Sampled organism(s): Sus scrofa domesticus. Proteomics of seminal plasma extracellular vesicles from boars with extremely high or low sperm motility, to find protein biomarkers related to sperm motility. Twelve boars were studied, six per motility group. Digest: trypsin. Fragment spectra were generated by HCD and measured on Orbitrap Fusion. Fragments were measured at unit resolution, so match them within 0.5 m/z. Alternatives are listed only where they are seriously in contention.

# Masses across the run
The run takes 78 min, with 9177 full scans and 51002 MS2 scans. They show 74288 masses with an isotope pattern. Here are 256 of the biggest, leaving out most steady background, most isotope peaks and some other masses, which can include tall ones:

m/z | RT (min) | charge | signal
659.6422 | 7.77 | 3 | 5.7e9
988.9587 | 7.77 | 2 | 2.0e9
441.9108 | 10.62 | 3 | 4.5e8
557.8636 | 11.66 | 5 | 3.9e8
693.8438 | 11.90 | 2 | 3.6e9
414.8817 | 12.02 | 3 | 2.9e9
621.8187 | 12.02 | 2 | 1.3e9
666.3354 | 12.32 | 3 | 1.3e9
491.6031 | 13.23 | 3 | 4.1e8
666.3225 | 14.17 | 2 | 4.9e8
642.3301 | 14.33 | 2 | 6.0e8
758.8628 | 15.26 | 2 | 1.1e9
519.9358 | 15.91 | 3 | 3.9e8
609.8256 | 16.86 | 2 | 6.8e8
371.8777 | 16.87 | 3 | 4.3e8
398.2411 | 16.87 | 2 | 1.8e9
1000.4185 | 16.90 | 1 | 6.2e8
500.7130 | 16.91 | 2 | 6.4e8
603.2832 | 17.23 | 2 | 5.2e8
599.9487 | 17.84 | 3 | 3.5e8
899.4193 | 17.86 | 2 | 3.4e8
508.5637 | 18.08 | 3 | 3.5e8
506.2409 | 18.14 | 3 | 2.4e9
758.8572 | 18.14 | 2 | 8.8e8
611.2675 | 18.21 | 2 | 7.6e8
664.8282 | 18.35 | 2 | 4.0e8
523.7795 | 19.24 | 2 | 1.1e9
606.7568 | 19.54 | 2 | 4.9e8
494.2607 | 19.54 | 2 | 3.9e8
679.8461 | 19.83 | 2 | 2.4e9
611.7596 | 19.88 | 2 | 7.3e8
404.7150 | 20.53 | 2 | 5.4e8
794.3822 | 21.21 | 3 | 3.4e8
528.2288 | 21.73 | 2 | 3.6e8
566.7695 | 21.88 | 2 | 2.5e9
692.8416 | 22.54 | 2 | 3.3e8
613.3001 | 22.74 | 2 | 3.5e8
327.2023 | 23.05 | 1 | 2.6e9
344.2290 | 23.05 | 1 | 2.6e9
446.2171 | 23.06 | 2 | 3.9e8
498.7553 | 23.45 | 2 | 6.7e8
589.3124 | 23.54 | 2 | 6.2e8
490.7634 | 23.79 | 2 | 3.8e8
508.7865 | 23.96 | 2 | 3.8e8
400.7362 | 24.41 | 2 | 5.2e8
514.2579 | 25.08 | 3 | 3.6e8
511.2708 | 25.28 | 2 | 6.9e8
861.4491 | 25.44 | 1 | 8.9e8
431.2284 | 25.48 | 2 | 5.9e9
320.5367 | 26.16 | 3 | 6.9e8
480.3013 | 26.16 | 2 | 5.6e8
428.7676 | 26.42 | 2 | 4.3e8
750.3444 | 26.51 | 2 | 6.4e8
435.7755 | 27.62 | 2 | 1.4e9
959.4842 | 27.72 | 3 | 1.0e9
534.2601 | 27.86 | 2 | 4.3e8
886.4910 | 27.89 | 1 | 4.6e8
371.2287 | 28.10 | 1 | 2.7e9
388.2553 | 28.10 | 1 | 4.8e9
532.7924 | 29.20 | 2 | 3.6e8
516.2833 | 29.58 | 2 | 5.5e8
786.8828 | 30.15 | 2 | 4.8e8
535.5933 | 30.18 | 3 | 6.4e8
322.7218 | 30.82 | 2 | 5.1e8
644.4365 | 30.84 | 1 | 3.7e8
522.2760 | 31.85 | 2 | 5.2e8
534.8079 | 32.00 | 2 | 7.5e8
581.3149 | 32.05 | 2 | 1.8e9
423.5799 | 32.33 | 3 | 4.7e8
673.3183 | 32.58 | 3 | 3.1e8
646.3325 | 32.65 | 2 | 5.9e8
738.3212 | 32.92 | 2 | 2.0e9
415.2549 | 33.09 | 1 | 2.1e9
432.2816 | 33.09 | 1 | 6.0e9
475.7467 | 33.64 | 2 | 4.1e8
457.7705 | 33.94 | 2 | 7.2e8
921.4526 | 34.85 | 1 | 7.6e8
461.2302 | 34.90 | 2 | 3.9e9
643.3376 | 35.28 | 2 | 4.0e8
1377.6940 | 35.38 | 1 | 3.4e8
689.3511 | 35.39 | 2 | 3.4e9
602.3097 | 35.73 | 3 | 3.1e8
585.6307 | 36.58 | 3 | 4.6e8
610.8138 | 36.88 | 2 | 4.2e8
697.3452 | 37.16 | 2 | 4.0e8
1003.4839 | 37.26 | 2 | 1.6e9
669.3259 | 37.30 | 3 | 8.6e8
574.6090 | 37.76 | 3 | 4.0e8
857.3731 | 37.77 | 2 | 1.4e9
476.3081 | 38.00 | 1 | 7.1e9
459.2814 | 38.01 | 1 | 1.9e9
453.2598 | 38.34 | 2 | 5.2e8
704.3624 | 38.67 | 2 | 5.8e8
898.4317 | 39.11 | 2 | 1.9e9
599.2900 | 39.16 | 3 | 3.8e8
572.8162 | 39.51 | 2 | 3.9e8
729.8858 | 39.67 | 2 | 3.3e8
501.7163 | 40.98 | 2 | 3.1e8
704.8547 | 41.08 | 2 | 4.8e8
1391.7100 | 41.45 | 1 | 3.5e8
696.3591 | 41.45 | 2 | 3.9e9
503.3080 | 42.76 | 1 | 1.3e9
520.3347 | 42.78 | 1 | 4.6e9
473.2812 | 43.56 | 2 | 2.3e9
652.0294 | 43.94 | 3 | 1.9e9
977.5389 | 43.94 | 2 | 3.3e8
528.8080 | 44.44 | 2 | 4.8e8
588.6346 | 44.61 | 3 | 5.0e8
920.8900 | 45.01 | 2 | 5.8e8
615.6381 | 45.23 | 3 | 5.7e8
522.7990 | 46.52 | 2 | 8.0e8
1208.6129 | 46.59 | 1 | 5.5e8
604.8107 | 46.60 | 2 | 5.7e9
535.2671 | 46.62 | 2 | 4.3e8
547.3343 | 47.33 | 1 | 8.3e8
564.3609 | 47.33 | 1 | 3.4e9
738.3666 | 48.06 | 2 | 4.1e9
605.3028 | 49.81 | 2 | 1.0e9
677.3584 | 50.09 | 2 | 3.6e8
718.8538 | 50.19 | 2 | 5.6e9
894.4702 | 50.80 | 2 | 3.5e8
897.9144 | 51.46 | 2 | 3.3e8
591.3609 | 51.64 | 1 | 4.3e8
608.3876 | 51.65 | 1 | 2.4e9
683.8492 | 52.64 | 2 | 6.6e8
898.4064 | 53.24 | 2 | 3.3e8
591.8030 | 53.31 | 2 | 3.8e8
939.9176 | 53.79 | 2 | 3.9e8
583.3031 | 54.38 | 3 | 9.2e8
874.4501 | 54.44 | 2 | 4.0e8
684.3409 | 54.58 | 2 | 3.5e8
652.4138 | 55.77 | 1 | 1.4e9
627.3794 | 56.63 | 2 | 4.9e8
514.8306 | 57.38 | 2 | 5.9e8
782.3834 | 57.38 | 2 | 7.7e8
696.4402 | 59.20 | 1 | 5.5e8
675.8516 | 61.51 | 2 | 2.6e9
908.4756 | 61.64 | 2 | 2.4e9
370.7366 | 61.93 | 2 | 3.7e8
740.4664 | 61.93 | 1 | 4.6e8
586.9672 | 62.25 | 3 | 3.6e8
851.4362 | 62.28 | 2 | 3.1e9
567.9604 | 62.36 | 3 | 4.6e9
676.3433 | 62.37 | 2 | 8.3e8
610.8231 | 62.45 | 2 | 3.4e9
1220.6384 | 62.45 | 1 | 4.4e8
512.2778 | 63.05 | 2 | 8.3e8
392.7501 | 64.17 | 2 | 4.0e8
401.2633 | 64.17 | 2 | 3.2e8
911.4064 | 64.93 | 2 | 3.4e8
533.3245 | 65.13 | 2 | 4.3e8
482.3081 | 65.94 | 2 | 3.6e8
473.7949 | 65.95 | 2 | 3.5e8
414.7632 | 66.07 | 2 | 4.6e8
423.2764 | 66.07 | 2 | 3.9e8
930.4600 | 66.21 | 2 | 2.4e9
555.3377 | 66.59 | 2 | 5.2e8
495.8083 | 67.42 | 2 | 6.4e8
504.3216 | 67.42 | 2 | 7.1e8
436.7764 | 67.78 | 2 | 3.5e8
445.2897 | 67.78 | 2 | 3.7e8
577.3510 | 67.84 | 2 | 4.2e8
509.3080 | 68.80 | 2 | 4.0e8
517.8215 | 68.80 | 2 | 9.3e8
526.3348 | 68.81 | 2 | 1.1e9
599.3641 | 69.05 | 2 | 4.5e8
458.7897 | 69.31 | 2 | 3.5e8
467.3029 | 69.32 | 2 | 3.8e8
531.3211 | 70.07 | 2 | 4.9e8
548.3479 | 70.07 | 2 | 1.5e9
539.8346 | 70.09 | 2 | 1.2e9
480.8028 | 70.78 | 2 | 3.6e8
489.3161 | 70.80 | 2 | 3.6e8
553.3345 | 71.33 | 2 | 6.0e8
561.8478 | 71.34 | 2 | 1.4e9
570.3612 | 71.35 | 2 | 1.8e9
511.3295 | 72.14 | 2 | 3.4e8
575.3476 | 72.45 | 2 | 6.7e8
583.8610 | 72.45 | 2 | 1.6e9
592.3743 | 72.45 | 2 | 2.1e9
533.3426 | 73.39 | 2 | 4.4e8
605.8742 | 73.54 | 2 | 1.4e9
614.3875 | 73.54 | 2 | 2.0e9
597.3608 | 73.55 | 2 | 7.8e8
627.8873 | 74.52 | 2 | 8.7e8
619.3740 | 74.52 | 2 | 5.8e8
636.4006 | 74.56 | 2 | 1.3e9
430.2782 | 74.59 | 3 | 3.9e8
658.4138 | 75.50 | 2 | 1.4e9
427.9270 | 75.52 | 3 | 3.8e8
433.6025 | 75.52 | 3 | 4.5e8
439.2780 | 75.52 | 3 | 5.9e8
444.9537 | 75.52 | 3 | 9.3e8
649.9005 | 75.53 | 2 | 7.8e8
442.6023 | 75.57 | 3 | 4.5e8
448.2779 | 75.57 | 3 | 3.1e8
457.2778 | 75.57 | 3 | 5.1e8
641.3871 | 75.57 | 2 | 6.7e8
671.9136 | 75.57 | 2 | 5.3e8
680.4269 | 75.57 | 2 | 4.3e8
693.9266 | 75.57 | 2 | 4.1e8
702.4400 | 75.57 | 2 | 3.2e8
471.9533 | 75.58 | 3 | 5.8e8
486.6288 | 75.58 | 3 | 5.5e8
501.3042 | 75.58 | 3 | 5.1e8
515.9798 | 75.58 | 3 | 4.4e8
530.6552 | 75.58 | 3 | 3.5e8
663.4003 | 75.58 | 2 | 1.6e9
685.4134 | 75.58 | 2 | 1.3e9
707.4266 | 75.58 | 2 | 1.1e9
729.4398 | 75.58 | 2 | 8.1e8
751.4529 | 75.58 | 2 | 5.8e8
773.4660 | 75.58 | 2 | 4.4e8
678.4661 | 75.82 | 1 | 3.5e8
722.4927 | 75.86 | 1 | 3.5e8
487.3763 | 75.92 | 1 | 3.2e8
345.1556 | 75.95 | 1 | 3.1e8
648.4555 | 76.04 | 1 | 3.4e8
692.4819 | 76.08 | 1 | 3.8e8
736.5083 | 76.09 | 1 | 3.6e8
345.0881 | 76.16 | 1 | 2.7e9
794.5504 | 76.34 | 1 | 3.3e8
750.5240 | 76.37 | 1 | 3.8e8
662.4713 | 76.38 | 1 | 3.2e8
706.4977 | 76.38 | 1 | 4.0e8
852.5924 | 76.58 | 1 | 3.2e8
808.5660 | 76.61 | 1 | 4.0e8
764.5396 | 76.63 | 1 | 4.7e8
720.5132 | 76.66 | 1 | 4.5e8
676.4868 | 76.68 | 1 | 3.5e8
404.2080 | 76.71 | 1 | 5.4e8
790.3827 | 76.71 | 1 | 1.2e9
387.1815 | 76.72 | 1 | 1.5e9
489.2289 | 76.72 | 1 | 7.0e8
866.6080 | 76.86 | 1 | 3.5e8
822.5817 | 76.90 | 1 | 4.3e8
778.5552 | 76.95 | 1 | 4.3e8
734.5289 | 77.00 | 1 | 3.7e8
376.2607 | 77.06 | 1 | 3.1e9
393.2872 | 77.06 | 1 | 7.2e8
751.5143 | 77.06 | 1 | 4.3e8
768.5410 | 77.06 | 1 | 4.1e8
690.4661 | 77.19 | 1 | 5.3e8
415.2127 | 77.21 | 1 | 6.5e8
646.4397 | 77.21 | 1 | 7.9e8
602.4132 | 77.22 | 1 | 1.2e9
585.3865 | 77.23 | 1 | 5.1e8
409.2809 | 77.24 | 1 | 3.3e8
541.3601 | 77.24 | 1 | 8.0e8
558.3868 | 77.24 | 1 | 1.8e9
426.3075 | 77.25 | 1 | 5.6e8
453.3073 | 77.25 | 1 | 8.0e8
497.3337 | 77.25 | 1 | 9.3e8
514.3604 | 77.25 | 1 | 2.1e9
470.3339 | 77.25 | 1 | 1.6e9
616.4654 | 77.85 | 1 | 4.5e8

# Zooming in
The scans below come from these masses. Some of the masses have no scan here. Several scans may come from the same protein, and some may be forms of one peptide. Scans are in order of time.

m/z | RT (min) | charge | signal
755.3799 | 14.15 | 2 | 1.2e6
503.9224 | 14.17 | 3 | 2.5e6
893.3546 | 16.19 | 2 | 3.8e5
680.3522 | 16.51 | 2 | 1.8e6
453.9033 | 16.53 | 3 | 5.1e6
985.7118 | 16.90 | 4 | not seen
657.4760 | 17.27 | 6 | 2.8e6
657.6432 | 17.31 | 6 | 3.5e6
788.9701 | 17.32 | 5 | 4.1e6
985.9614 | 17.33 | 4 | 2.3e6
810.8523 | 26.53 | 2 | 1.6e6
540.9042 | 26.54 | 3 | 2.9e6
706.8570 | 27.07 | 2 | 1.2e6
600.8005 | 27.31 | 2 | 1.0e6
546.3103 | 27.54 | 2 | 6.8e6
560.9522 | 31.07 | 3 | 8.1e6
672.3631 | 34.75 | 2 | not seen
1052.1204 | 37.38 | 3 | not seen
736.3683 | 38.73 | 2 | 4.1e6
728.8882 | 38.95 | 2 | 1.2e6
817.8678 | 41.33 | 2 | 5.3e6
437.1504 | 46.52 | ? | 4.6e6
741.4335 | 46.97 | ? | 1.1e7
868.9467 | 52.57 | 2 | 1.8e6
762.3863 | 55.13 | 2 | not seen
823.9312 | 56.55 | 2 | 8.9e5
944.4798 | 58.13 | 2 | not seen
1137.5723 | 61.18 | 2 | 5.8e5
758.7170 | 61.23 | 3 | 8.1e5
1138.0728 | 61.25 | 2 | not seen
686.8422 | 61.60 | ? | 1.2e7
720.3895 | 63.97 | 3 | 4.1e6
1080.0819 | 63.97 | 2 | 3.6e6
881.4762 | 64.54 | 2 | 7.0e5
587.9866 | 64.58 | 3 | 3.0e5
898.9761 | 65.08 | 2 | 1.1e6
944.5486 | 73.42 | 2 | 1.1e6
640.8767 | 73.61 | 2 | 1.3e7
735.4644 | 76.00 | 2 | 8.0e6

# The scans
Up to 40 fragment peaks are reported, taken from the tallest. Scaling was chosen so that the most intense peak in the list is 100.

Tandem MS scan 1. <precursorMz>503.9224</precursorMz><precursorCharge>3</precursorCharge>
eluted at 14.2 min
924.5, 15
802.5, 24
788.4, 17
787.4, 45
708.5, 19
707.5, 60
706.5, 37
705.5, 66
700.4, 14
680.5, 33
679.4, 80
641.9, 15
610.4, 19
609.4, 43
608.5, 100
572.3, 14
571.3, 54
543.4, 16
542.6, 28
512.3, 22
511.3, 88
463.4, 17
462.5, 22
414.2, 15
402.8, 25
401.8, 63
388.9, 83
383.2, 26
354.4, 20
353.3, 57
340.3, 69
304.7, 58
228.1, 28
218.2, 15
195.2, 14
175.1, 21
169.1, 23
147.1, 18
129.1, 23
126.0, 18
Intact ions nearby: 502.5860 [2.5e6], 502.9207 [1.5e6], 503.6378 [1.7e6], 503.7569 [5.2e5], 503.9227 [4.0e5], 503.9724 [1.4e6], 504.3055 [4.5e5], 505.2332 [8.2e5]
Fragment matches:
175.1: y1 +R
571.3: y5
700.4: y6 +E
787.4: y7 +S
924.5: y8 +H
462.5: y8++
542.6: y9++ +C[+57.0215]
641.9: y11++ +VV
228.1: b2 +VQ
353.3: b6-H2O++
572.3: y5 M+1
788.4: y7 M+1
Plausible peptides: {"VQVVC[+57.0215]HSEPVAER": "99%"}

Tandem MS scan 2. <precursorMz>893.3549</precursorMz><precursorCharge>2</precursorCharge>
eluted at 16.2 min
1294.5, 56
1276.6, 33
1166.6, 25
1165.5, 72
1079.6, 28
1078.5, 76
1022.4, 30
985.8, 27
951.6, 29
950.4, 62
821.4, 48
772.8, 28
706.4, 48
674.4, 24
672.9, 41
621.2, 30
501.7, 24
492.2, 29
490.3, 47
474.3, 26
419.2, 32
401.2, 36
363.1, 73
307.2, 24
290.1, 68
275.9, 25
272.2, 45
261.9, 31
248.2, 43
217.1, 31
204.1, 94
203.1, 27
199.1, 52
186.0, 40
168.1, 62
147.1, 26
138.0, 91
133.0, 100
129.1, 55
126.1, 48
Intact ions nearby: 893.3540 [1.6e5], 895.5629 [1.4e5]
Fragment matches:
147.1: y1 +K
248.2: y2 +T
490.3: y4 +EL
706.4: y6 +TD
821.4: y7 +D
950.4: y8 +E
1078.5: y10 +GA
1165.5: y11 +S
1294.5: y12 +E
203.1: b2 +SD
363.1: b3 +C[+57.0215]
492.2: b4 +E
621.2: b5 +E
129.1: y1-H2O
951.6: y8 M+1
1079.6: y10 M+1
1166.6: y11 M+1
Plausible peptides: {"SDC[+57.0215]EESGAEDTDELTK": "99%"}

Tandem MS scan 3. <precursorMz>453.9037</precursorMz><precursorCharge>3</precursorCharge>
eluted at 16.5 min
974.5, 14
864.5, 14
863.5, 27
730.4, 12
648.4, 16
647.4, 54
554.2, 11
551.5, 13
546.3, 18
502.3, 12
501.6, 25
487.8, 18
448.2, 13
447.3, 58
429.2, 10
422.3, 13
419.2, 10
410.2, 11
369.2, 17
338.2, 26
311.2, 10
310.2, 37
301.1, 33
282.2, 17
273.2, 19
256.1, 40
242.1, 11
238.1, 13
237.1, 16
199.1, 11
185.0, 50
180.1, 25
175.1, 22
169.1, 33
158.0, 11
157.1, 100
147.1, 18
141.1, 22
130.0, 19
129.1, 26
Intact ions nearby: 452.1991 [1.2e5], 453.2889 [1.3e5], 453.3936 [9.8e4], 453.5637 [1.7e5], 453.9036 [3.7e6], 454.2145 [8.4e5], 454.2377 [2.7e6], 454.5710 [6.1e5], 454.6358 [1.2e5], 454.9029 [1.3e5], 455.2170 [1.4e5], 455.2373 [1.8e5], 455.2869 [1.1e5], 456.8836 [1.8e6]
Fragment matches:
147.1: y1 +K
310.2: y2 +Y
447.3: y3 +H
546.3: y4 +V
647.4: y5 +T
863.5: y7 +SE
185.0: b2 +SP
256.1: b3 +A
369.2: b4 +L
129.1: y1-H2O
429.2: y3-H2O
974.5: y8-NH3
157.1: a2
448.2: y3 M+1
648.4: y5 M+1
864.5: y7 M+1
Plausible peptides: {"SPALQSETVHYK": "99%"}

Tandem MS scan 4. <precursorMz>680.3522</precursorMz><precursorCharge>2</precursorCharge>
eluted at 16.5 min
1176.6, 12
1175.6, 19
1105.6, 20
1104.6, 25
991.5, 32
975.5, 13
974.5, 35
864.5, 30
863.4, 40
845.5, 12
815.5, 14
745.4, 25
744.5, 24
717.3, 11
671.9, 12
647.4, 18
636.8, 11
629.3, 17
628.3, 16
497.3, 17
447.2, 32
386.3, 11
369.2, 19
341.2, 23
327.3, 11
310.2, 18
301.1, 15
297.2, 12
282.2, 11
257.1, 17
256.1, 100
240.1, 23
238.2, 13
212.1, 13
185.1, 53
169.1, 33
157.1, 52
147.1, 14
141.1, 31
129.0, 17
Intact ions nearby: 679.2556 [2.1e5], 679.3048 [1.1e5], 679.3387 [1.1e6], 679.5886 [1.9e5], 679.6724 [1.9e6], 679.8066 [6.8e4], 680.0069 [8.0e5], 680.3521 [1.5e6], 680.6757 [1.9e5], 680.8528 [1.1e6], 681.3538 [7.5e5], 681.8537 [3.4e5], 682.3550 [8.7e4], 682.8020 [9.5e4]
Same neutral mass as scan 3, in a different charge state and at about the same time. Recurring here: that scan's b2, b3, b4, y1, y2, y3, y5 and y7.
Fragment matches:
147.1: y1 +K
310.2: y2 +Y
447.2: y3 +H
647.4: y5 +TV
863.4: y7 +SE
991.5: y8 +Q
1104.6: y9 +L
1175.6: y10 +A
636.8: y11++ +P
185.1: b2 +SP
256.1: b3 +A
369.2: b4 +L
497.3: b5 +Q
629.3: y5-H2O
238.2: b3-H2O
157.1: a2
341.2: a4
1105.6: y9 M+1
1176.6: y10 M+1
Plausible peptides: {"SPALQSETVHYK": "99%"}

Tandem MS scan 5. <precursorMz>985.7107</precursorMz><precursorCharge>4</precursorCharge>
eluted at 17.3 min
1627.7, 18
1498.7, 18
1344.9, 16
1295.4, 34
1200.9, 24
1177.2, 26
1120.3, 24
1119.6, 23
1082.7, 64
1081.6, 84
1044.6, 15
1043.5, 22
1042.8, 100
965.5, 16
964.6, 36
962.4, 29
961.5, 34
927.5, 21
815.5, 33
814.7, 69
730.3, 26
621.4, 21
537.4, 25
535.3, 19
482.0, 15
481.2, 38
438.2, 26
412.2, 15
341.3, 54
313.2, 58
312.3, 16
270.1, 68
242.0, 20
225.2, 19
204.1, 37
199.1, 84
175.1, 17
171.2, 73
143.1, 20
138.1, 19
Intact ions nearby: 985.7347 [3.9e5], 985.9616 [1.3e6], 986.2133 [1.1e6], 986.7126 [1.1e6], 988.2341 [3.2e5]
Fragment matches:
175.1: y1 +R
312.3: y2 +H
225.2: y3++ +H
621.4: y5 +TA
961.5: y8 +PQD
481.2: y8++
1119.6: y10 +SA
730.3: y13++ +PQD
1627.7: y15 +PA
814.7: y15++
1081.6: y20++
1295.4: y24++
1042.8: y29+++
1177.2: y33+++
1200.9: y34+++ +A
199.1: b2 +VV
270.1: b3 +A
341.3: b4 +A
412.2: b5 +A
171.2: a2
242.0: a3
1344.9: y25++ or b27-H2O++
Plausible peptides: {"VVAAAGDAC[+57.0215]PPQDVPSKDPGHQDPAPQDSAPQDTAHHR": "90%"}

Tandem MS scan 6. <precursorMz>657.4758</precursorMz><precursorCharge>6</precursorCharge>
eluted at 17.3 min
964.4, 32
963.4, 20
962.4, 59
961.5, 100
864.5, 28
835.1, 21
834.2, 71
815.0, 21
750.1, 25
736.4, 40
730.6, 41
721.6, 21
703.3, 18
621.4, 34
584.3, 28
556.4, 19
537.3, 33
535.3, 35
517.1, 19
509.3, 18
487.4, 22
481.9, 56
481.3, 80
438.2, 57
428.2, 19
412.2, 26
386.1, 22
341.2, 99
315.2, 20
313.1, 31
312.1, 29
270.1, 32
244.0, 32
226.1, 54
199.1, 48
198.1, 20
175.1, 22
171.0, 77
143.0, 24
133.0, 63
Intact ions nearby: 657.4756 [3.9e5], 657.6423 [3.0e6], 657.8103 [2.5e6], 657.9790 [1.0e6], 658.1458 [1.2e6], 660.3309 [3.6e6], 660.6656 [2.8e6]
The same neutral mass as scan 5, at another charge and at about the same time. Shared peaks include that scan's b4, b5, y1, y2, y5, y8, y8++ and y13++.
Fragment matches:
175.1: y1 +R
312.1: y2 +H
621.4: y5 +TAH
736.4: y6 +D
864.5: y7 +Q
961.5: y8 +P
481.3: y8++
517.1: y9++ +A
730.6: y13++
721.6: y20+++
199.1: b2 +VV
270.1: b3 +A
341.2: b4 +A
412.2: b5 +A
584.3: b7 +GD
171.0: a2
556.4: a7
962.4: y8 M+1
Plausible peptides: {"VVAAAGDAC[+57.0215]PPQDVPSKDPGHQDPAPQDSAPQDTAHHR": "90%"}

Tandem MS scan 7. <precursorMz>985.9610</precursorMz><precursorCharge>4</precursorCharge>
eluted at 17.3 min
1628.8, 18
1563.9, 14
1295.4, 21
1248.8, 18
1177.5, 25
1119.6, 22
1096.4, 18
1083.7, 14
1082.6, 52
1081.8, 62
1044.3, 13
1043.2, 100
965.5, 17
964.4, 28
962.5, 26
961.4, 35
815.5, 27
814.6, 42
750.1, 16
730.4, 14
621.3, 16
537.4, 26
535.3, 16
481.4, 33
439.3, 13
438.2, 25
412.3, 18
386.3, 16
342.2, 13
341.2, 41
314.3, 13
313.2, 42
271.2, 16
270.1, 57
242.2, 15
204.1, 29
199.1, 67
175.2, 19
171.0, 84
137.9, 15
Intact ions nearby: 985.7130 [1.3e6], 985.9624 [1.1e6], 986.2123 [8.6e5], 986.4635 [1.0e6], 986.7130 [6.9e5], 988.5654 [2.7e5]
Fragment matches:
175.2: y1 +R
621.3: y5
961.4: y8 +PQD
481.4: y8++
730.4: y13++
814.6: y15++ +PA
1081.8: y20++
1295.4: y24++
199.1: b2 +VV
270.1: b3 +A
341.2: b4 +A
412.3: b5 +A
171.0: a2
242.2: a3
313.2: a4
962.5: y8 M+1
Plausible peptides: {"VVAAAGDAC[+57.0215]PPQDVPSKDPGHQDPAPQDSAPQDTAHHR with an M+1 precursor": "90%"}

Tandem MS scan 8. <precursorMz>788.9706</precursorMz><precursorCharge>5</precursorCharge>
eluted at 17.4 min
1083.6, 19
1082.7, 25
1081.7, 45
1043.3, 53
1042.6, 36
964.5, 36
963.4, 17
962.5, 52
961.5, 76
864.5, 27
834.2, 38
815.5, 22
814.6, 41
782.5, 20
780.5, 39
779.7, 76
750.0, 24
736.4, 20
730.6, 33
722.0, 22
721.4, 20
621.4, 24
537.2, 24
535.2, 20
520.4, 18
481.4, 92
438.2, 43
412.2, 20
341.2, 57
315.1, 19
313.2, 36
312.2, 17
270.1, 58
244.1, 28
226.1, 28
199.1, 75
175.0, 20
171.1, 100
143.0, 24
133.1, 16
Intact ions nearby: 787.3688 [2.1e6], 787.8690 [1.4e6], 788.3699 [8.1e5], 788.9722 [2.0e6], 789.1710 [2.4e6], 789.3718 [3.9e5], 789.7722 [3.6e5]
Fragment matches:
175.0: y1 +R
312.2: y2 +H
520.4: y4 +AH
621.4: y5 +T
736.4: y6 +D
864.5: y7 +Q
961.5: y8 +P
481.4: y8++
730.6: y13++
814.6: y15++ +PA
1081.7: y20++
1042.6: y29+++
199.1: b2 +VV
270.1: b3 +A
341.2: b4 +A
412.2: b5 +A
171.1: a2
721.4: y20+++ or y13-H2O++
962.5: y8 M+1
Plausible peptides: {"VVAAAGDAC[+57.0215]PPQDVPSKDPGHQDPAPQDSAPQDTAHHR with an M+1 precursor": "90%"}

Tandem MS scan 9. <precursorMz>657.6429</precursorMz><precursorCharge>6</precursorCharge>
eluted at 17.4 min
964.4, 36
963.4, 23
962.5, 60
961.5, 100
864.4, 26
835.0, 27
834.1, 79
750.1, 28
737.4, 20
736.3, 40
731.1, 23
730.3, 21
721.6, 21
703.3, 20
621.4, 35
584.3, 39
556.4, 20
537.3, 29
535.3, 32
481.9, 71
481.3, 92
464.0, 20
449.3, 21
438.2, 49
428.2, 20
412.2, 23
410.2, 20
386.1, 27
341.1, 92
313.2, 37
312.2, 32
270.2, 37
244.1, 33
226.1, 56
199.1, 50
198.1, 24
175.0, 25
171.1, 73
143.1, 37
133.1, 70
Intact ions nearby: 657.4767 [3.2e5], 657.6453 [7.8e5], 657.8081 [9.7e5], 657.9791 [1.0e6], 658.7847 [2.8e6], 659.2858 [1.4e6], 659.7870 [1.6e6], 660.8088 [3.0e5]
Fragment matches:
175.0: y1 +R
312.2: y2 +H
449.3: y3 +H
621.4: y5 +TA
736.3: y6 +D
864.4: y7 +Q
961.5: y8 +P
481.3: y8++
730.3: y13++
199.1: b2 +VV
270.2: b3 +A
341.1: b4 +A
412.2: b5 +A
584.3: b7 +GD
171.1: a2
556.4: a7
721.6: y20+++ or y13-H2O++
737.4: y6 M+1
962.5: y8 M+1
Plausible peptides: {"VVAAAGDAC[+57.0215]PPQDVPSKDPGHQDPAPQDSAPQDTAHHR with an M+1 precursor": "90%"}

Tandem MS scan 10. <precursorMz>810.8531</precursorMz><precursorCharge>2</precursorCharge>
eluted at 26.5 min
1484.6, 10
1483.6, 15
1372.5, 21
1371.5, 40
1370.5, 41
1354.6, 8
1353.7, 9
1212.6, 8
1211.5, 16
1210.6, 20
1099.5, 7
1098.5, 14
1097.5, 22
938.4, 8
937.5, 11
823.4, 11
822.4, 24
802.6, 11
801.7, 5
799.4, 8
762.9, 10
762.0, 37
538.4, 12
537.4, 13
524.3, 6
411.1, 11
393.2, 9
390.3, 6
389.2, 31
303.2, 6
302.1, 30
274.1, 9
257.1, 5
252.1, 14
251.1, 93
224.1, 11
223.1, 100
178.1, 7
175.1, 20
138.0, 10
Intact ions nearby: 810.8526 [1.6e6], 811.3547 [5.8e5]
Fragment matches:
175.1: y1 +R
389.2: y3 +TL
822.4: y7
937.5: y8 +N[+0.9840]
1097.5: y9 +C[+57.0215]
1210.6: y10 +L
1370.5: y11 +C[+57.0215]
1483.6: y12 +L
251.1: b2 +HL
411.1: b3 +C[+57.0215]
524.3: b4 +L
799.4: b6 +C[+57.0215]N[+0.9840]
393.2: b3-H2O
223.1: a2
801.7: precursor-H2O++
802.6: precursor-NH3++
390.3: y3 M+1
823.4: y7 M+1
938.4: y8 M+1
1098.5: y9 M+1
1211.5: y10 M+1
1371.5: y11 M+1
1484.6: y12 M+1
Plausible peptides: {"HLC[+57.0215]LC[+57.0215]N[+0.9840]SC[+57.0215]ADTLR": "98%"}

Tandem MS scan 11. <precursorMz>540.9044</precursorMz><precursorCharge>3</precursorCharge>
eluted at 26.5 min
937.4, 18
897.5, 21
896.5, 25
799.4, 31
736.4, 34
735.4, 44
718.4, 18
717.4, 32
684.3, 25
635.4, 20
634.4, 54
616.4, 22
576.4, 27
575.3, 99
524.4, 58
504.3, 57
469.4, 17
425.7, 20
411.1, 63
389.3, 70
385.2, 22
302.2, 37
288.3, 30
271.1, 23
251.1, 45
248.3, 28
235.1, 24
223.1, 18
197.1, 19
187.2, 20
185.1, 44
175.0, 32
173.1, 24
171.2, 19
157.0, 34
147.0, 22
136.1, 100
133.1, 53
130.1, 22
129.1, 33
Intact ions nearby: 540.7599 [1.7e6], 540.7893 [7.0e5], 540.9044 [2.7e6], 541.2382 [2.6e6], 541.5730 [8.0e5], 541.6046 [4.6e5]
Same neutral mass as scan 10, in a different charge state and at about the same time. Recurring here: scan 10's b2, b3, b6, y1, y3 and y8.
Fragment matches:
175.0: y1 +R
288.3: y2 +L
389.3: y3 +T
504.3: y4 +D
575.3: y5 +A
735.4: y6 +C[+57.0215]
937.4: y8 +N[+0.9840]S
469.4: y8++
251.1: b2 +HL
411.1: b3 +C[+57.0215]
684.3: b5 +LC[+57.0215]
799.4: b6 +N[+0.9840]
271.1: y2-NH3
576.4: y5 M+1
Plausible peptides: {"HLC[+57.0215]LC[+57.0215]N[+0.9840]SC[+57.0215]ADTLR": "90%"}

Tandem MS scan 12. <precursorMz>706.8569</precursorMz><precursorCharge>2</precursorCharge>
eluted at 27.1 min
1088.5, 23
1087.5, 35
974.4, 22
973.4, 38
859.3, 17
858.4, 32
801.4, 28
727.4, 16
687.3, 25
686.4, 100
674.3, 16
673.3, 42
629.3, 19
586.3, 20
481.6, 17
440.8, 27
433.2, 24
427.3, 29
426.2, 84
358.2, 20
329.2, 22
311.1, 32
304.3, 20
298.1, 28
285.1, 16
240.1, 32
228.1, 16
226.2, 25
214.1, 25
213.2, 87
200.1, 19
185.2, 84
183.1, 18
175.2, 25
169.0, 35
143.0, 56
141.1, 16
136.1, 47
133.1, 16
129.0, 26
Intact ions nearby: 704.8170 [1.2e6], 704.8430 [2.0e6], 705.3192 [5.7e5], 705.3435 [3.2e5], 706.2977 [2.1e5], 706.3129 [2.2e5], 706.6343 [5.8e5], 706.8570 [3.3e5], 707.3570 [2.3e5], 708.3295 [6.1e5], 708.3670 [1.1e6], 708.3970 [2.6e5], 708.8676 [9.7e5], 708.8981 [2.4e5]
Fragment matches:
175.2: y1 +R
304.3: y2 +E
433.2: y3 +E
629.3: y5 +PV
686.4: y6 +G
801.4: y7 +N[+0.9840]
858.4: y8 +G
973.4: y9 +N[+0.9840]
1087.5: y10 +N
213.2: b2 +LV
727.4: b7
185.2: a2
298.1: a3
687.3: y6 M+1
859.3: y8 M+1
974.4: y9 M+1
1088.5: y10 M+1
Plausible peptides: {"LVINN[+0.9840]GN[+0.9840]GPVEER": "95%"}

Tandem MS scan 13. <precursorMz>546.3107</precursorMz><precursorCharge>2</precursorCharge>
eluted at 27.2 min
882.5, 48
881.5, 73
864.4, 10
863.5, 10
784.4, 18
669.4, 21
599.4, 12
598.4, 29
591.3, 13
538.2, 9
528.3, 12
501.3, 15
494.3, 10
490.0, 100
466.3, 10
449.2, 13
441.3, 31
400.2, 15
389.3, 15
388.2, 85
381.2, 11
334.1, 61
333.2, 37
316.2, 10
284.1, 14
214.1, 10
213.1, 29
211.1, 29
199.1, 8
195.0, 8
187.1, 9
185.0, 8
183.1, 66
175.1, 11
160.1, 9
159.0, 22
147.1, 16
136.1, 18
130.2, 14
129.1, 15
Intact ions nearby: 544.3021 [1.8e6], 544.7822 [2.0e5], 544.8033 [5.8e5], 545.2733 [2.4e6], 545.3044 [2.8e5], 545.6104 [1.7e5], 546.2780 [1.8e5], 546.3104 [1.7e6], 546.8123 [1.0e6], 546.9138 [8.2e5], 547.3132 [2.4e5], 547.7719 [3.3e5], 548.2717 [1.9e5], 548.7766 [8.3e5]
Fragment matches:
147.1: y1 +K
388.2: y4 +PGS
501.3: y5 +L
598.4: y6 +P
669.4: y7 +A
784.4: y8 +D
881.5: y9 +P
441.3: y9++
490.0: y10++ +P
211.1: b2 +LP
494.3: b5 +PDA
591.3: b6 +P
129.1: y1-H2O
863.5: y9-H2O
183.1: a2
389.3: y4 M+1
599.4: y6 M+1
882.5: y9 M+1
Plausible peptides: {"LPPDAPLPGSK": "99%"}

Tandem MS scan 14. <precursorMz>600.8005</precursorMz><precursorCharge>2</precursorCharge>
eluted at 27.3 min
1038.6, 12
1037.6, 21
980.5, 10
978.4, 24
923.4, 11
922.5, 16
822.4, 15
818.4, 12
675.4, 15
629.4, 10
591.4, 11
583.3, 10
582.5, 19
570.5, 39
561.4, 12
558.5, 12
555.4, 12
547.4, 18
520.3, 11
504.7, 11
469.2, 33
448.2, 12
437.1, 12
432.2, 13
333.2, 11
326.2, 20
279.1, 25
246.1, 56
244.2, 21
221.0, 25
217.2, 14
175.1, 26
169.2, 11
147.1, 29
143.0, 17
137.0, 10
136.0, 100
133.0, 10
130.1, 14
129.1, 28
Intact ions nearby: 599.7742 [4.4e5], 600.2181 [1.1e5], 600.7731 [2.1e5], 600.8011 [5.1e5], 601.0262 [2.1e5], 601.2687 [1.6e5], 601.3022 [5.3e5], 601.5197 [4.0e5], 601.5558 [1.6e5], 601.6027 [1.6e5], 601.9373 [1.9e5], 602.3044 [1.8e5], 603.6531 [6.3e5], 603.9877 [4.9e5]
Fragment matches:
147.1: y1 +K
246.1: y2 +V
333.2: y3 +S
432.2: y4 +V
547.4: y5 +N[+0.9840]
675.4: y6 +Q
822.4: y7 +F
923.4: y8 +T
980.5: y9 +G
1037.6: y10 +G
221.0: b2 +YG
129.1: y1-H2O
1038.6: y10 M+1
Plausible peptides: {"YGGTFQN[+0.9840]VSVK": "98%"}

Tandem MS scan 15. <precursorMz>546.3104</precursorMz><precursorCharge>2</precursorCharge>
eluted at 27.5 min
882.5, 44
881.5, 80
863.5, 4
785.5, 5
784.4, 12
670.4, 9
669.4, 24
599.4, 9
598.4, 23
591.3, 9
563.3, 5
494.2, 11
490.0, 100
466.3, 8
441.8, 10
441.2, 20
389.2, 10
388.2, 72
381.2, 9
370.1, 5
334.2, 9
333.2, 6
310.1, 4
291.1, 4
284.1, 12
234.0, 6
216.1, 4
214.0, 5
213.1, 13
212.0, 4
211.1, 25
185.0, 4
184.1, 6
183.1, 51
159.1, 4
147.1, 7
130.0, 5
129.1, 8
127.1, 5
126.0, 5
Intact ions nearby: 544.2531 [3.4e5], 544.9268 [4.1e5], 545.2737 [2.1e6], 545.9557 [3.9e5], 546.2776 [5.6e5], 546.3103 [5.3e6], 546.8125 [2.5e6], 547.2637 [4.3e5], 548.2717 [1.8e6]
The same precursor as scan 13 and at about the same time. Shared peaks include that scan's y1, y4, y6, y7, y8, y9, y9++ and y10++.
Fragment matches:
147.1: y1 +K
234.0: y2 +S
291.1: y3 +G
388.2: y4 +P
598.4: y6 +PL
669.4: y7 +A
784.4: y8 +D
881.5: y9 +P
441.2: y9++
490.0: y10++ +P
211.1: b2 +LP
494.2: b5 +PDA
591.3: b6 +P
129.1: y1-H2O
216.1: y2-H2O
370.1: y4-H2O
863.5: y9-H2O
183.1: a2
466.3: a5
563.3: a6
389.2: y4 M+1
599.4: y6 M+1
670.4: y7 M+1
785.5: y8 M+1
882.5: y9 M+1
Plausible peptides: {"LPPDAPLPGSK": "99%"}

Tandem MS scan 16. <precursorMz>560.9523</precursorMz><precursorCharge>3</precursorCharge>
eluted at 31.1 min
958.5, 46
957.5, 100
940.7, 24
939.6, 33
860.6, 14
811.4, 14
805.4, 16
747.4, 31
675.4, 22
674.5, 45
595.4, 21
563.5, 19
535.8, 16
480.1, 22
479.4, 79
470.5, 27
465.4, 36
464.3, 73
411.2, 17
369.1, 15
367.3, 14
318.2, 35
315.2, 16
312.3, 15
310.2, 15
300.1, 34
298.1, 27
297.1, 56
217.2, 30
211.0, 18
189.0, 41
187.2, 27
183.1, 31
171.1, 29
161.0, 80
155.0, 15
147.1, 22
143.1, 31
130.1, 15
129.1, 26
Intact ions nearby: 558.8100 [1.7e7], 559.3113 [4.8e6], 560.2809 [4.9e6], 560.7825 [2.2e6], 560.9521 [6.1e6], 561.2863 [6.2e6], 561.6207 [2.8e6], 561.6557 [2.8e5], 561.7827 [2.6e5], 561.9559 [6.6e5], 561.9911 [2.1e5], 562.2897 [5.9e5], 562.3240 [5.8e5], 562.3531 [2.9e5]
Fragment matches: no assignments
Plausible peptides: unassigned

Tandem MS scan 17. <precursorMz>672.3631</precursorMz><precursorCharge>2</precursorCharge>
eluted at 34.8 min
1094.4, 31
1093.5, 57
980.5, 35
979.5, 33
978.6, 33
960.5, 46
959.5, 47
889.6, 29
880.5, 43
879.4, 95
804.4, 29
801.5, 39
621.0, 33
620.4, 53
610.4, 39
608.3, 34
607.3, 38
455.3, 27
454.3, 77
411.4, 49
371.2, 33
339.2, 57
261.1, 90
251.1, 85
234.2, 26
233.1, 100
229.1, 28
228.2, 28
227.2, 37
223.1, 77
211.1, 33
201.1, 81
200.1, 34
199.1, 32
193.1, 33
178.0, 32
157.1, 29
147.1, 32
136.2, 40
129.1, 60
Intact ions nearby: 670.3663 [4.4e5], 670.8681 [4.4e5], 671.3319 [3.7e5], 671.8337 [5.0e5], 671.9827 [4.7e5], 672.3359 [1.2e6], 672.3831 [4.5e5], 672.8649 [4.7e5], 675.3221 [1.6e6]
Fragment matches: no assignments
Plausible peptides: none found

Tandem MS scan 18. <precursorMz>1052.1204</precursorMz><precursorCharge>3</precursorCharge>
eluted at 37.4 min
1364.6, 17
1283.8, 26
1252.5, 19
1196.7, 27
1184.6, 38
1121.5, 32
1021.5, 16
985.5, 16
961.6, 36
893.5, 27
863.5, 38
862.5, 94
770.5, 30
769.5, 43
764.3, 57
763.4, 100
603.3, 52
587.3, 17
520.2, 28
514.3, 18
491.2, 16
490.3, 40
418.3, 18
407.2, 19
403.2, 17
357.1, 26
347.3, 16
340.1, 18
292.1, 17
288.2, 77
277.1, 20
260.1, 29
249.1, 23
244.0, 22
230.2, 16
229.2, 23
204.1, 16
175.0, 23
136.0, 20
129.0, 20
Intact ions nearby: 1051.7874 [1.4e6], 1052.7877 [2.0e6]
Fragment matches:
175.0: y1 +R
288.2: y2 +L
403.2: y3 +D
490.3: y4 +S
603.3: y5 +L
763.4: y6 +C[+57.0215]
862.5: y7 +V
961.6: y8 +V
1121.5: y9 +C[+57.0215]
1364.6: y11 +NE
229.2: b2 +NN
357.1: b3 +Q
587.3: b5 +ET
340.1: b3-NH3
491.2: y4 M+1
764.3: y6 M+1
863.5: y7 M+1
Plausible peptides: {"NNQETKPSDEENSDNSNEC[+57.0215]VVC[+57.0215]LSDLR with an M+1 precursor": "98%"}

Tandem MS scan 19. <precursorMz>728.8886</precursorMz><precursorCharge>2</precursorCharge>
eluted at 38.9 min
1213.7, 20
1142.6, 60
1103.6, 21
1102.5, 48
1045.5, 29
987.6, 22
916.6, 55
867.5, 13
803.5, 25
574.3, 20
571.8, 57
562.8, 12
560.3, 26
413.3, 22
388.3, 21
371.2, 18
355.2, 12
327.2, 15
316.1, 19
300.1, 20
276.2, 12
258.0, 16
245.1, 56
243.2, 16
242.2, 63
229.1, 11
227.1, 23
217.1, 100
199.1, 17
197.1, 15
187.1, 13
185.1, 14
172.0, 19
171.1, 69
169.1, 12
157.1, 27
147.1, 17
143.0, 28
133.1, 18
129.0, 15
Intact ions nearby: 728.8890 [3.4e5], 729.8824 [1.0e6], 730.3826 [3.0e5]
Fragment matches:
147.1: y1 +K
388.3: y3 +LQ
574.3: y5 +GE
803.5: y7 +NN[+0.9840]
916.6: y8 +L
987.6: y9 +A
1102.5: y10 +D
171.1: b2 +VA
242.2: b3 +A
355.2: b4 +I
129.0: y1-H2O
371.2: y3-NH3
143.0: a2
327.2: a4
1103.6: y10 M+1
Plausible peptides: {"VAAIDALNN[+0.9840]GELQK": "85%", "VAAIDALN[+0.9840]NGELQK": "10%"}

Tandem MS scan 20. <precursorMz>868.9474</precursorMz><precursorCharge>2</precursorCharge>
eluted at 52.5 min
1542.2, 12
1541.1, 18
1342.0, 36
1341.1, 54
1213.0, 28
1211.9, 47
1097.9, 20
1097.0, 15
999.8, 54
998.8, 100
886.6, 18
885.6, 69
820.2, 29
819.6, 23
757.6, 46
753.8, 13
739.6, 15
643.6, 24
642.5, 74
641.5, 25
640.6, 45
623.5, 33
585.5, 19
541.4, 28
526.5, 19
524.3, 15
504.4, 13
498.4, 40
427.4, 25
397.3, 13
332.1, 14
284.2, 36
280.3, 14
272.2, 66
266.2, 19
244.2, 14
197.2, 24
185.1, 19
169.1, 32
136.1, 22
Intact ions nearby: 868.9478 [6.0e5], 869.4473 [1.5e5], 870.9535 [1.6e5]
Fragment matches:
272.2: y2 +PR
498.4: y4 +PE
585.5: y5 +S
642.5: y6 +G
757.6: y7 +D
885.6: y8 +Q
998.8: y9 +L
1097.9: y10 +V
1211.9: y11 +N
1341.1: y12 +E
1541.1: y14 +SI
819.6: y15++ +P
197.2: b2 +VP
284.2: b3 +S
397.3: b4 +I
526.5: b5 +E
640.6: b6 +N
739.6: b7 +V
266.2: b3-H2O
623.5: b6-NH3
169.1: a2
641.5: b6 M+1
643.6: y6 M+1
886.6: y8 M+1
999.8: y9 M+1
1213.0: y11 M+1
1342.0: y12 M+1
1542.2: y14 M+1
Plausible peptides: {"VPSIENVLQDGSPEPR": "99%"}

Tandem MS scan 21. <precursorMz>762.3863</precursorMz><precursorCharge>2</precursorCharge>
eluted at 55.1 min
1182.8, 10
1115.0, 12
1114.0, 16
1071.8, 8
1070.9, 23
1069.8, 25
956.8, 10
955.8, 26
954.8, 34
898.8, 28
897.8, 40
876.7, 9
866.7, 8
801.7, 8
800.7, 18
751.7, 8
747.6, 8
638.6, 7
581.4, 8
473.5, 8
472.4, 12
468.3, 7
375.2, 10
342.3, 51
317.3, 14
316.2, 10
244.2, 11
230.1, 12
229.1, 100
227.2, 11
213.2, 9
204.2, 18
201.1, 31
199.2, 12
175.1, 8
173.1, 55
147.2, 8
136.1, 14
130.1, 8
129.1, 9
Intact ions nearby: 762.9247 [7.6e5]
Fragment matches: no assignments
Plausible peptides: unidentified

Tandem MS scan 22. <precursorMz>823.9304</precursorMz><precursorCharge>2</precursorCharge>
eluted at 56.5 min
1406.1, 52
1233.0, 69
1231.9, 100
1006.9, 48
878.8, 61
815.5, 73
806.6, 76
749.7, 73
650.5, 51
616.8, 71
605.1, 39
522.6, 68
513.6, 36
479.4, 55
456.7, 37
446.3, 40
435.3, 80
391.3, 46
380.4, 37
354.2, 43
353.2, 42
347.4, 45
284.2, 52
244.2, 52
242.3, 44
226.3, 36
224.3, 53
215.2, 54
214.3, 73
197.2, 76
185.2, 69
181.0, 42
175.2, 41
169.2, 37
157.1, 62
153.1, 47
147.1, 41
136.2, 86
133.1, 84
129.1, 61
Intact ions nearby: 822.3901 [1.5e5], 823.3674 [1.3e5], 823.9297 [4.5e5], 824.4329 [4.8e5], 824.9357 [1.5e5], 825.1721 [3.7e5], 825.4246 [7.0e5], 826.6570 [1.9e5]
Fragment matches:
175.2: y1 +R
435.3: y3 +IF
522.6: y4 +S
650.5: y5 +Q
749.7: y6 +V
878.8: y7 +E
1006.9: y8 +Q
1231.9: y10 +PQ
616.8: y10++
1406.1: y12 +SS
242.3: b2 +QL
513.6: b5 +SSP
214.3: a2
1233.0: y10 M+1
Plausible peptides: {"QLSSPQQEVQSIFR": "99%"}

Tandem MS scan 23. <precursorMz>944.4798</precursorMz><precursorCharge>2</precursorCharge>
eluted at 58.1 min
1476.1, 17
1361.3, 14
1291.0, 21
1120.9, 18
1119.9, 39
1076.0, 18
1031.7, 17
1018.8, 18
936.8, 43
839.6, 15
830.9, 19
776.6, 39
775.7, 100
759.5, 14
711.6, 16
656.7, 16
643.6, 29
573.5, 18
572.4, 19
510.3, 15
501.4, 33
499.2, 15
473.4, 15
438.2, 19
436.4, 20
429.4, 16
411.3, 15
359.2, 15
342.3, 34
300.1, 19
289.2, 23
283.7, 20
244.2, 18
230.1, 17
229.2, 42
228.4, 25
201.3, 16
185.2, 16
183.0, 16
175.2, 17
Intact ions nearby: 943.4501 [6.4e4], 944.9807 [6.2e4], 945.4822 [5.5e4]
Fragment matches:
175.2: y1 +R
289.2: y2 +N
436.4: y3 +F
775.7: y6 +PEL
1018.8: y8 +QD
1119.9: y9 +T
1476.1: y12 +DQL
229.2: b2 +VE
342.3: b3 +L
656.7: b6 +ADQ
201.3: a2
776.6: y6 M+1
1120.9: y9 M+1
Plausible peptides: {"VELADQLTQDPELFNR": "99%"}

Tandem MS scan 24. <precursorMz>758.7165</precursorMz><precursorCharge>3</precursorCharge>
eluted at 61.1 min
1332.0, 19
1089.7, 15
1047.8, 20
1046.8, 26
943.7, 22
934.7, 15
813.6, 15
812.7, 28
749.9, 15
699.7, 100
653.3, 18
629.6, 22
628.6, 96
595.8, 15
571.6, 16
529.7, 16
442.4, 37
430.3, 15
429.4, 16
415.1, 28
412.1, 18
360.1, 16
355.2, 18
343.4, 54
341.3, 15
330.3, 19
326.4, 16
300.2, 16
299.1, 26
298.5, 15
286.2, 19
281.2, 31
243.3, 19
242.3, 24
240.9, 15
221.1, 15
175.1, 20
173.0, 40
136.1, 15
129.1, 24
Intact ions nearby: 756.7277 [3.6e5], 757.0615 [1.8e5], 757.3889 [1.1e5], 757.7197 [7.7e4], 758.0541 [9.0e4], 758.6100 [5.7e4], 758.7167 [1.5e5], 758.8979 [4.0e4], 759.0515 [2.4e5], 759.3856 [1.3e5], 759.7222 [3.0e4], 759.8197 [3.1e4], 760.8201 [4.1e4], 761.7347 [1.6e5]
Fragment matches:
175.1: y1 +R
343.4: y3 +PA
442.4: y4 +V
699.7: y7 +AGE
812.7: y8 +L
943.7: y9 +M
1089.7: b12
1332.0: b14 +LE
326.4: y3-NH3
571.6: y5 or b6
628.6: y6 or b7
813.6: y8 M+1
Plausible peptides: {"TALPTSGSSTGELEMLAGEVPAR": "99%"}

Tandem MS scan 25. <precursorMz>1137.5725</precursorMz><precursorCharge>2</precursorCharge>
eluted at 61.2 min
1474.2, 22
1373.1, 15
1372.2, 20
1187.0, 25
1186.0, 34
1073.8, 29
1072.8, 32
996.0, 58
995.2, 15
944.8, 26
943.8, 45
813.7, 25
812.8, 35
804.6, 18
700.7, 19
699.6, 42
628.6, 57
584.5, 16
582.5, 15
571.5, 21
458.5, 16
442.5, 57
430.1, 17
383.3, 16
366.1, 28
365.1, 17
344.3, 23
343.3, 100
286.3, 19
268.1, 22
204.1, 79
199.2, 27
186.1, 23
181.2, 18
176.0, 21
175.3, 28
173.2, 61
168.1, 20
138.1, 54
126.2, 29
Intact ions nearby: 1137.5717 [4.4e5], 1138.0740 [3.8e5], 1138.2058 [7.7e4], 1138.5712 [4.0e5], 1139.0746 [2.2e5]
The same neutral mass as scan 24, in a different charge state and at about the same time. Shared peaks include that scan's y1, y3, y4, y7, y8 and y9.
Fragment matches:
175.3: y1 +R
343.3: y3 +PA
442.5: y4 +V
699.6: y7 +AGE
812.8: y8 +L
943.8: y9 +M
1072.8: y10 +E
1186.0: y11 +L
995.2: y20++
173.2: b2 +TA
286.3: b3 +L
383.3: b4 +P
584.5: y11-H2O++
571.5: y5 or b6
628.6: y6 or b7
700.7: y7 M+1
944.8: y9 M+1
1187.0: y11 M+1
Plausible peptides: {"TALPTSGSSTGELEMLAGEVPAR": "99%"}

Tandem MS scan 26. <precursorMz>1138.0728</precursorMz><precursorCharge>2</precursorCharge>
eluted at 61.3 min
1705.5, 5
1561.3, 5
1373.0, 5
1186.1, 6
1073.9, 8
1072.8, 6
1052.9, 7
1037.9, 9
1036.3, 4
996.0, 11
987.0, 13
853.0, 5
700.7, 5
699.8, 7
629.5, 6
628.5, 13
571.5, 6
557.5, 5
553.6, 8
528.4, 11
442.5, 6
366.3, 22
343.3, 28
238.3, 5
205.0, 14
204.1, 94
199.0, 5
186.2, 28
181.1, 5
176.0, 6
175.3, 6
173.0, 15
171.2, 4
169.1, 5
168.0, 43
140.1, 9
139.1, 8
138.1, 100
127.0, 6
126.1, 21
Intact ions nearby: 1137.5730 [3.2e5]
Fragment matches:
175.3: y1 +R
343.3: y3 +PA
442.5: y4 +V
1072.8: y10
173.0: b2 +TA
366.3: b4-NH3
553.6: b6-H2O or y5-H2O
628.5: b7 or y6
Plausible peptides: {"TALPTSGSSTGELEMLAGEVPAR with an M+1 precursor": "90%"}

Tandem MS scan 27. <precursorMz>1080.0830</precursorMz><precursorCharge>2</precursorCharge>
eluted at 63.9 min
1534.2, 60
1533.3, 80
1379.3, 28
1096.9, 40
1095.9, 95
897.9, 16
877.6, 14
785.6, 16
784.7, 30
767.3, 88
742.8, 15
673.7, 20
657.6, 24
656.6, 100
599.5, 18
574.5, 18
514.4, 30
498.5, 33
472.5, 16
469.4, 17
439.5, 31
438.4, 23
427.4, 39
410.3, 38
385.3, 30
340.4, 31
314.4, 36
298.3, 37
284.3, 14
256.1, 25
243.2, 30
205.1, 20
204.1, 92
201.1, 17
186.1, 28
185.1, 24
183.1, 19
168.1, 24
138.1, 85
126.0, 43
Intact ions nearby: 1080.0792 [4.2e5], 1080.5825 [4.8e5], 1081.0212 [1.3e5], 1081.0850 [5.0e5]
Fragment matches:
472.5: y4
656.6: y6 +PS
784.7: y7 +Q
897.9: y8 +L
1095.9: y10 +PT
1533.3: y14
767.3: y14++
185.1: b2 +AI
298.3: b3 +L
427.4: b4 +E
498.5: b5 +A
599.5: a6
657.6: y6 M+1
785.6: y7 M+1
1096.9: y10 M+1
1534.2: y14 M+1
Plausible peptides: {"AILEAEPGPWPTLQPSPSIR": "99%"}

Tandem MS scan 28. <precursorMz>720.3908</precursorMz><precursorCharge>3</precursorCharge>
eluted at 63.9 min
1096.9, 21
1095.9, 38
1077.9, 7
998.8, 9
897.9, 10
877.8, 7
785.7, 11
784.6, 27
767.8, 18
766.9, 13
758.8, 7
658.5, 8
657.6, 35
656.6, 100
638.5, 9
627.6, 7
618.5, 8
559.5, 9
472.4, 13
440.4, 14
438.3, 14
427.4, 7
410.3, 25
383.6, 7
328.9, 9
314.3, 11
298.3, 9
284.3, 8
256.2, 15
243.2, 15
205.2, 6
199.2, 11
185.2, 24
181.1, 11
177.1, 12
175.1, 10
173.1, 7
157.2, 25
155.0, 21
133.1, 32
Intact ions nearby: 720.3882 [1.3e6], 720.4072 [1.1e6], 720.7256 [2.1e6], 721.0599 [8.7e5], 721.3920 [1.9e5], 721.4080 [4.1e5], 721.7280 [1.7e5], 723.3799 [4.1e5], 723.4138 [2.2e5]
Same neutral mass as scan 27, at another charge and at about the same time. The peaks in common include scan 27's b2, b3, b4, y4, y6, y7, y8 and y10.
Fragment matches:
175.1: y1 +R
472.4: y4 +PSI
559.5: y5 +S
656.6: y6 +P
328.9: y6++
784.6: y7 +Q
897.9: y8 +L
998.8: y9 +T
1095.9: y10 +P
185.2: b2 +AI
298.3: b3 +L
427.4: b4 +E
627.6: b6 +AE
638.5: y6-H2O
157.2: y1-H2O or a2
657.6: y6 M+1
785.7: y7 M+1
1096.9: y10 M+1
Plausible peptides: {"AILEAEPGPWPTLQPSPSIR": "99%"}

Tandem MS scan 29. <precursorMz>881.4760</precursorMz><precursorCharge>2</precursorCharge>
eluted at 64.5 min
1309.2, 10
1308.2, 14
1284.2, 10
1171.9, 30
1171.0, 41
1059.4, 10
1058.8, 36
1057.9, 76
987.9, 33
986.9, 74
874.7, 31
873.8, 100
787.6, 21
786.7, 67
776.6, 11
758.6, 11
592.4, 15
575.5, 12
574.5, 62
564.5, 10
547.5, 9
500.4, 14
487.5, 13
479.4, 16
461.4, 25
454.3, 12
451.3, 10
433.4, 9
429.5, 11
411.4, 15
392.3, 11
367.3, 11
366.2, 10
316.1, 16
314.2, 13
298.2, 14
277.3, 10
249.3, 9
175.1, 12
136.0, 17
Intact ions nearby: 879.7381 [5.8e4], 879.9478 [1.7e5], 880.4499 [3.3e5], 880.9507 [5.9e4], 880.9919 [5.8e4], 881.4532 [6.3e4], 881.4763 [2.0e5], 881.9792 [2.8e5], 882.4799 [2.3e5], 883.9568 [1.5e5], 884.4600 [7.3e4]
Fragment matches:
175.1: y1 +R
574.5: y5
786.7: y7 +PD
873.8: y8 +S
986.9: y9 +L
1057.9: y10 +A
1171.0: y11 +L
277.3: b2 +IY
392.3: b3 +D
479.4: b4 +S
592.4: b5 +L
776.6: b7 +LA
758.6: b7-H2O
249.3: a2
451.3: a4
564.5: a5
461.4: y4 or b4-H2O
575.5: y5 M+1
787.6: y7 M+1
874.7: y8 M+1
987.9: y9 M+1
1058.8: y10 M+1
1171.9: y11 M+1
Plausible peptides: {"IYDSLLALSPDLQASR": "99%"}

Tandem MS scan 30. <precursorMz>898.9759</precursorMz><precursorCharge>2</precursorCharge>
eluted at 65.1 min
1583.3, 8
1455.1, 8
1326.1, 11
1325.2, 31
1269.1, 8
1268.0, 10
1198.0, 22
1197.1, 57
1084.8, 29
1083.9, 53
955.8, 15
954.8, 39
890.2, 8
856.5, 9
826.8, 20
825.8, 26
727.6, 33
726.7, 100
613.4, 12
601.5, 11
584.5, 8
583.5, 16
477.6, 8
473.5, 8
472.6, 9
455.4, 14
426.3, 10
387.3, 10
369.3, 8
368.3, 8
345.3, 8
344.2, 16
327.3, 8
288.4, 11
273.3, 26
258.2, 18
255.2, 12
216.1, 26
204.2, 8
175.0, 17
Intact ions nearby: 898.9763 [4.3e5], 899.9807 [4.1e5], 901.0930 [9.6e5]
Fragment matches:
288.4: y2 +LR
387.3: y3 +V
726.7: y6 +PLE
825.8: y7 +V
954.8: y8 +E
1083.9: y9 +E
1197.1: y10 +L
1268.0: y11 +A
1325.2: y12 +G
216.1: b2 +SQ
273.3: b3 +G
344.2: b4 +A
601.5: b7 +EGA
255.2: b3-H2O
327.3: b4-NH3
455.4: b5-H2O
583.5: b7-H2O
890.2: precursor-H2O++
727.6: y6 M+1
955.8: y8 M+1
1084.8: y9 M+1
1198.0: y10 M+1
1269.1: y11 M+1
1326.1: y12 M+1
Plausible peptides: {"SQGAEGALEEVPLEVLR": "99%"}

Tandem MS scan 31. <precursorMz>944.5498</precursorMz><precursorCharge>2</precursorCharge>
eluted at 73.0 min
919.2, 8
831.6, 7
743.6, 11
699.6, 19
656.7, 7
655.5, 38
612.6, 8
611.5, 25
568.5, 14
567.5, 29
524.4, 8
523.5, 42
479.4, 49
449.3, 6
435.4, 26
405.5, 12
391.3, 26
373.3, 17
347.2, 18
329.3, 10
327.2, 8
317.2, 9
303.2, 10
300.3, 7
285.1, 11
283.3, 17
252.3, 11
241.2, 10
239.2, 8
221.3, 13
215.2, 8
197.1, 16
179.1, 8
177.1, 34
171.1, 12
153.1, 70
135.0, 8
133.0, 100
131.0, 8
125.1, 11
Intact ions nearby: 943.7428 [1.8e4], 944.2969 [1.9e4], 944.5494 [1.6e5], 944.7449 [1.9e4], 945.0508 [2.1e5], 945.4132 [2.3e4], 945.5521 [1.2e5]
Fragment matches: no assignments
Plausible peptides: no peptide assigned

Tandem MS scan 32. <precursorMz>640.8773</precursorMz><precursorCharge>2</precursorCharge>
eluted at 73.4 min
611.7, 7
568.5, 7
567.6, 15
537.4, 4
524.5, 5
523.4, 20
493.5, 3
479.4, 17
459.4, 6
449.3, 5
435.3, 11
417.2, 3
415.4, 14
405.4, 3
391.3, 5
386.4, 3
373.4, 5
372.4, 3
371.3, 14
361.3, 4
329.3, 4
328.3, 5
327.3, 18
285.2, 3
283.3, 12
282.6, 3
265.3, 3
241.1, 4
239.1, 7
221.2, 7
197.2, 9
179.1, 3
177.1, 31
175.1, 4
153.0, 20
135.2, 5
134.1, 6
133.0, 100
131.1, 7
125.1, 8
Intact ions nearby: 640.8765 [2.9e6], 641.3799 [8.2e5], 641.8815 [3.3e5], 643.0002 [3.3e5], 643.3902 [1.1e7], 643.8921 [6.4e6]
Fragment matches: no assignments
Plausible peptides: no peptide assigned

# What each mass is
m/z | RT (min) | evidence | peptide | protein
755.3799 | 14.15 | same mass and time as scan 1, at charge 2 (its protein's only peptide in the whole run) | VQVVC[+57.0215]HSEPVAER | APCDD1 (rests on one peptide)
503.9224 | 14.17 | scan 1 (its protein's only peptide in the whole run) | VQVVC[+57.0215]HSEPVAER | APCDD1 (rests on one peptide)
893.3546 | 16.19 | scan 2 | SDC[+57.0215]EESGAEDTDELTK | Adenylate cyclase type 9 (A0A8D1RTQ2)
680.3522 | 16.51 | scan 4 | SPALQSETVHYK | MGRN1
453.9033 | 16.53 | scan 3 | SPALQSETVHYK | MGRN1
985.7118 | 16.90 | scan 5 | VVAAAGDAC[+57.0215]PPQDVPSKDPGHQDPAPQDSAPQDTAHHR | TBC1D10A
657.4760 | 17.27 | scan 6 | VVAAAGDAC[+57.0215]PPQDVPSKDPGHQDPAPQDSAPQDTAHHR | TBC1D10A
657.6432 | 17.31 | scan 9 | VVAAAGDAC[+57.0215]PPQDVPSKDPGHQDPAPQDSAPQDTAHHR with an M+1 precursor | TBC1D10A
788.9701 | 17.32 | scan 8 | VVAAAGDAC[+57.0215]PPQDVPSKDPGHQDPAPQDSAPQDTAHHR with an M+1 precursor | TBC1D10A
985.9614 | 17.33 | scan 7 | VVAAAGDAC[+57.0215]PPQDVPSKDPGHQDPAPQDSAPQDTAHHR with an M+1 precursor | TBC1D10A
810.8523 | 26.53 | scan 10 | HLC[+57.0215]LC[+57.0215]N[+0.9840]SC[+57.0215]ADTLR | MGRN1
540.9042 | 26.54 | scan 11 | HLC[+57.0215]LC[+57.0215]N[+0.9840]SC[+57.0215]ADTLR | MGRN1
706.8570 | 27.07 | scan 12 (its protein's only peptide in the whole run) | LVINN[+0.9840]GN[+0.9840]GPVEER | CD44 antigen (A0A8D1W5I2) (rests on one peptide)
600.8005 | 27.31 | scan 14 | YGGTFQN[+0.9840]VSVK | AP-2 complex subunit alpha (A0A480T870)
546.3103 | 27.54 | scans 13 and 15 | LPPDAPLPGSK | TBC1D10A
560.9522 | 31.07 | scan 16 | unassigned | -
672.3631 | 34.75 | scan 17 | unassigned | -
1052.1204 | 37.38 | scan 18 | NNQETKPSDEENSDNSNEC[+57.0215]VVC[+57.0215]LSDLR with an M+1 precursor | MGRN1
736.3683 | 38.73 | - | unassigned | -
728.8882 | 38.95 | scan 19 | VAAIDALNN[+0.9840]GELQK (site uncertain) | ST13
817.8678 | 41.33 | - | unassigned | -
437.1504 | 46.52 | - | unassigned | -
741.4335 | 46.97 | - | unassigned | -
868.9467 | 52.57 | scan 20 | VPSIENVLQDGSPEPR | MGRN1
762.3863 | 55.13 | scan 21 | unassigned | -
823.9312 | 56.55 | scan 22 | QLSSPQQEVQSIFR | AP-2 complex subunit alpha (A0A480T870)
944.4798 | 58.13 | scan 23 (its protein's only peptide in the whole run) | VELADQLTQDPELFNR | UBE2L6 (rests on one peptide)
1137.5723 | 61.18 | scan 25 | TALPTSGSSTGELEMLAGEVPAR | EPN1
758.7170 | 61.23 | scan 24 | TALPTSGSSTGELEMLAGEVPAR | EPN1
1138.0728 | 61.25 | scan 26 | TALPTSGSSTGELEMLAGEVPAR with an M+1 precursor | EPN1
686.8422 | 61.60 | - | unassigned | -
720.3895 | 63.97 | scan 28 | AILEAEPGPWPTLQPSPSIR | TBC1D10A
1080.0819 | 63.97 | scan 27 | AILEAEPGPWPTLQPSPSIR | TBC1D10A
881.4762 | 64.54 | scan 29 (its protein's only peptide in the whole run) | IYDSLLALSPDLQASR | Claudin (A0A8D0IBM0) (rests on one peptide)
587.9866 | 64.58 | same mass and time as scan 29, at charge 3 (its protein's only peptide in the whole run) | IYDSLLALSPDLQASR | Claudin (A0A8D0IBM0) (rests on one peptide)
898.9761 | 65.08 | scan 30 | SQGAEGALEEVPLEVLR | TBC1D10A
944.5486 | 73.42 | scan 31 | unassigned | -
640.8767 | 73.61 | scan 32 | unassigned | -
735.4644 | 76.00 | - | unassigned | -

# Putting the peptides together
- Scans 3, 4, 10, 11, 18 and 20: 4 peptides of E3 ubiquitin-protein ligase (MGRN1, A0A8D1C090). These scans cover residues 153-164, 260-286, 295-307 and 505-520 of its 571 residues.
- Scans 5, 6, 7, 8, 9, 13, 15, 27, 28 and 30: 4 peptides of TBC1 domain family member 10A (TBC1D10A, A0A8D1QZX2). These scans cover residues 101-117, 429-459 and 496-533 of its 548 residues.
- Scans 14 and 22: 2 peptides of AP-2 complex subunit alpha (A0A480T870). These scans cover residues 807-817 and 842-855 of its 938 residues.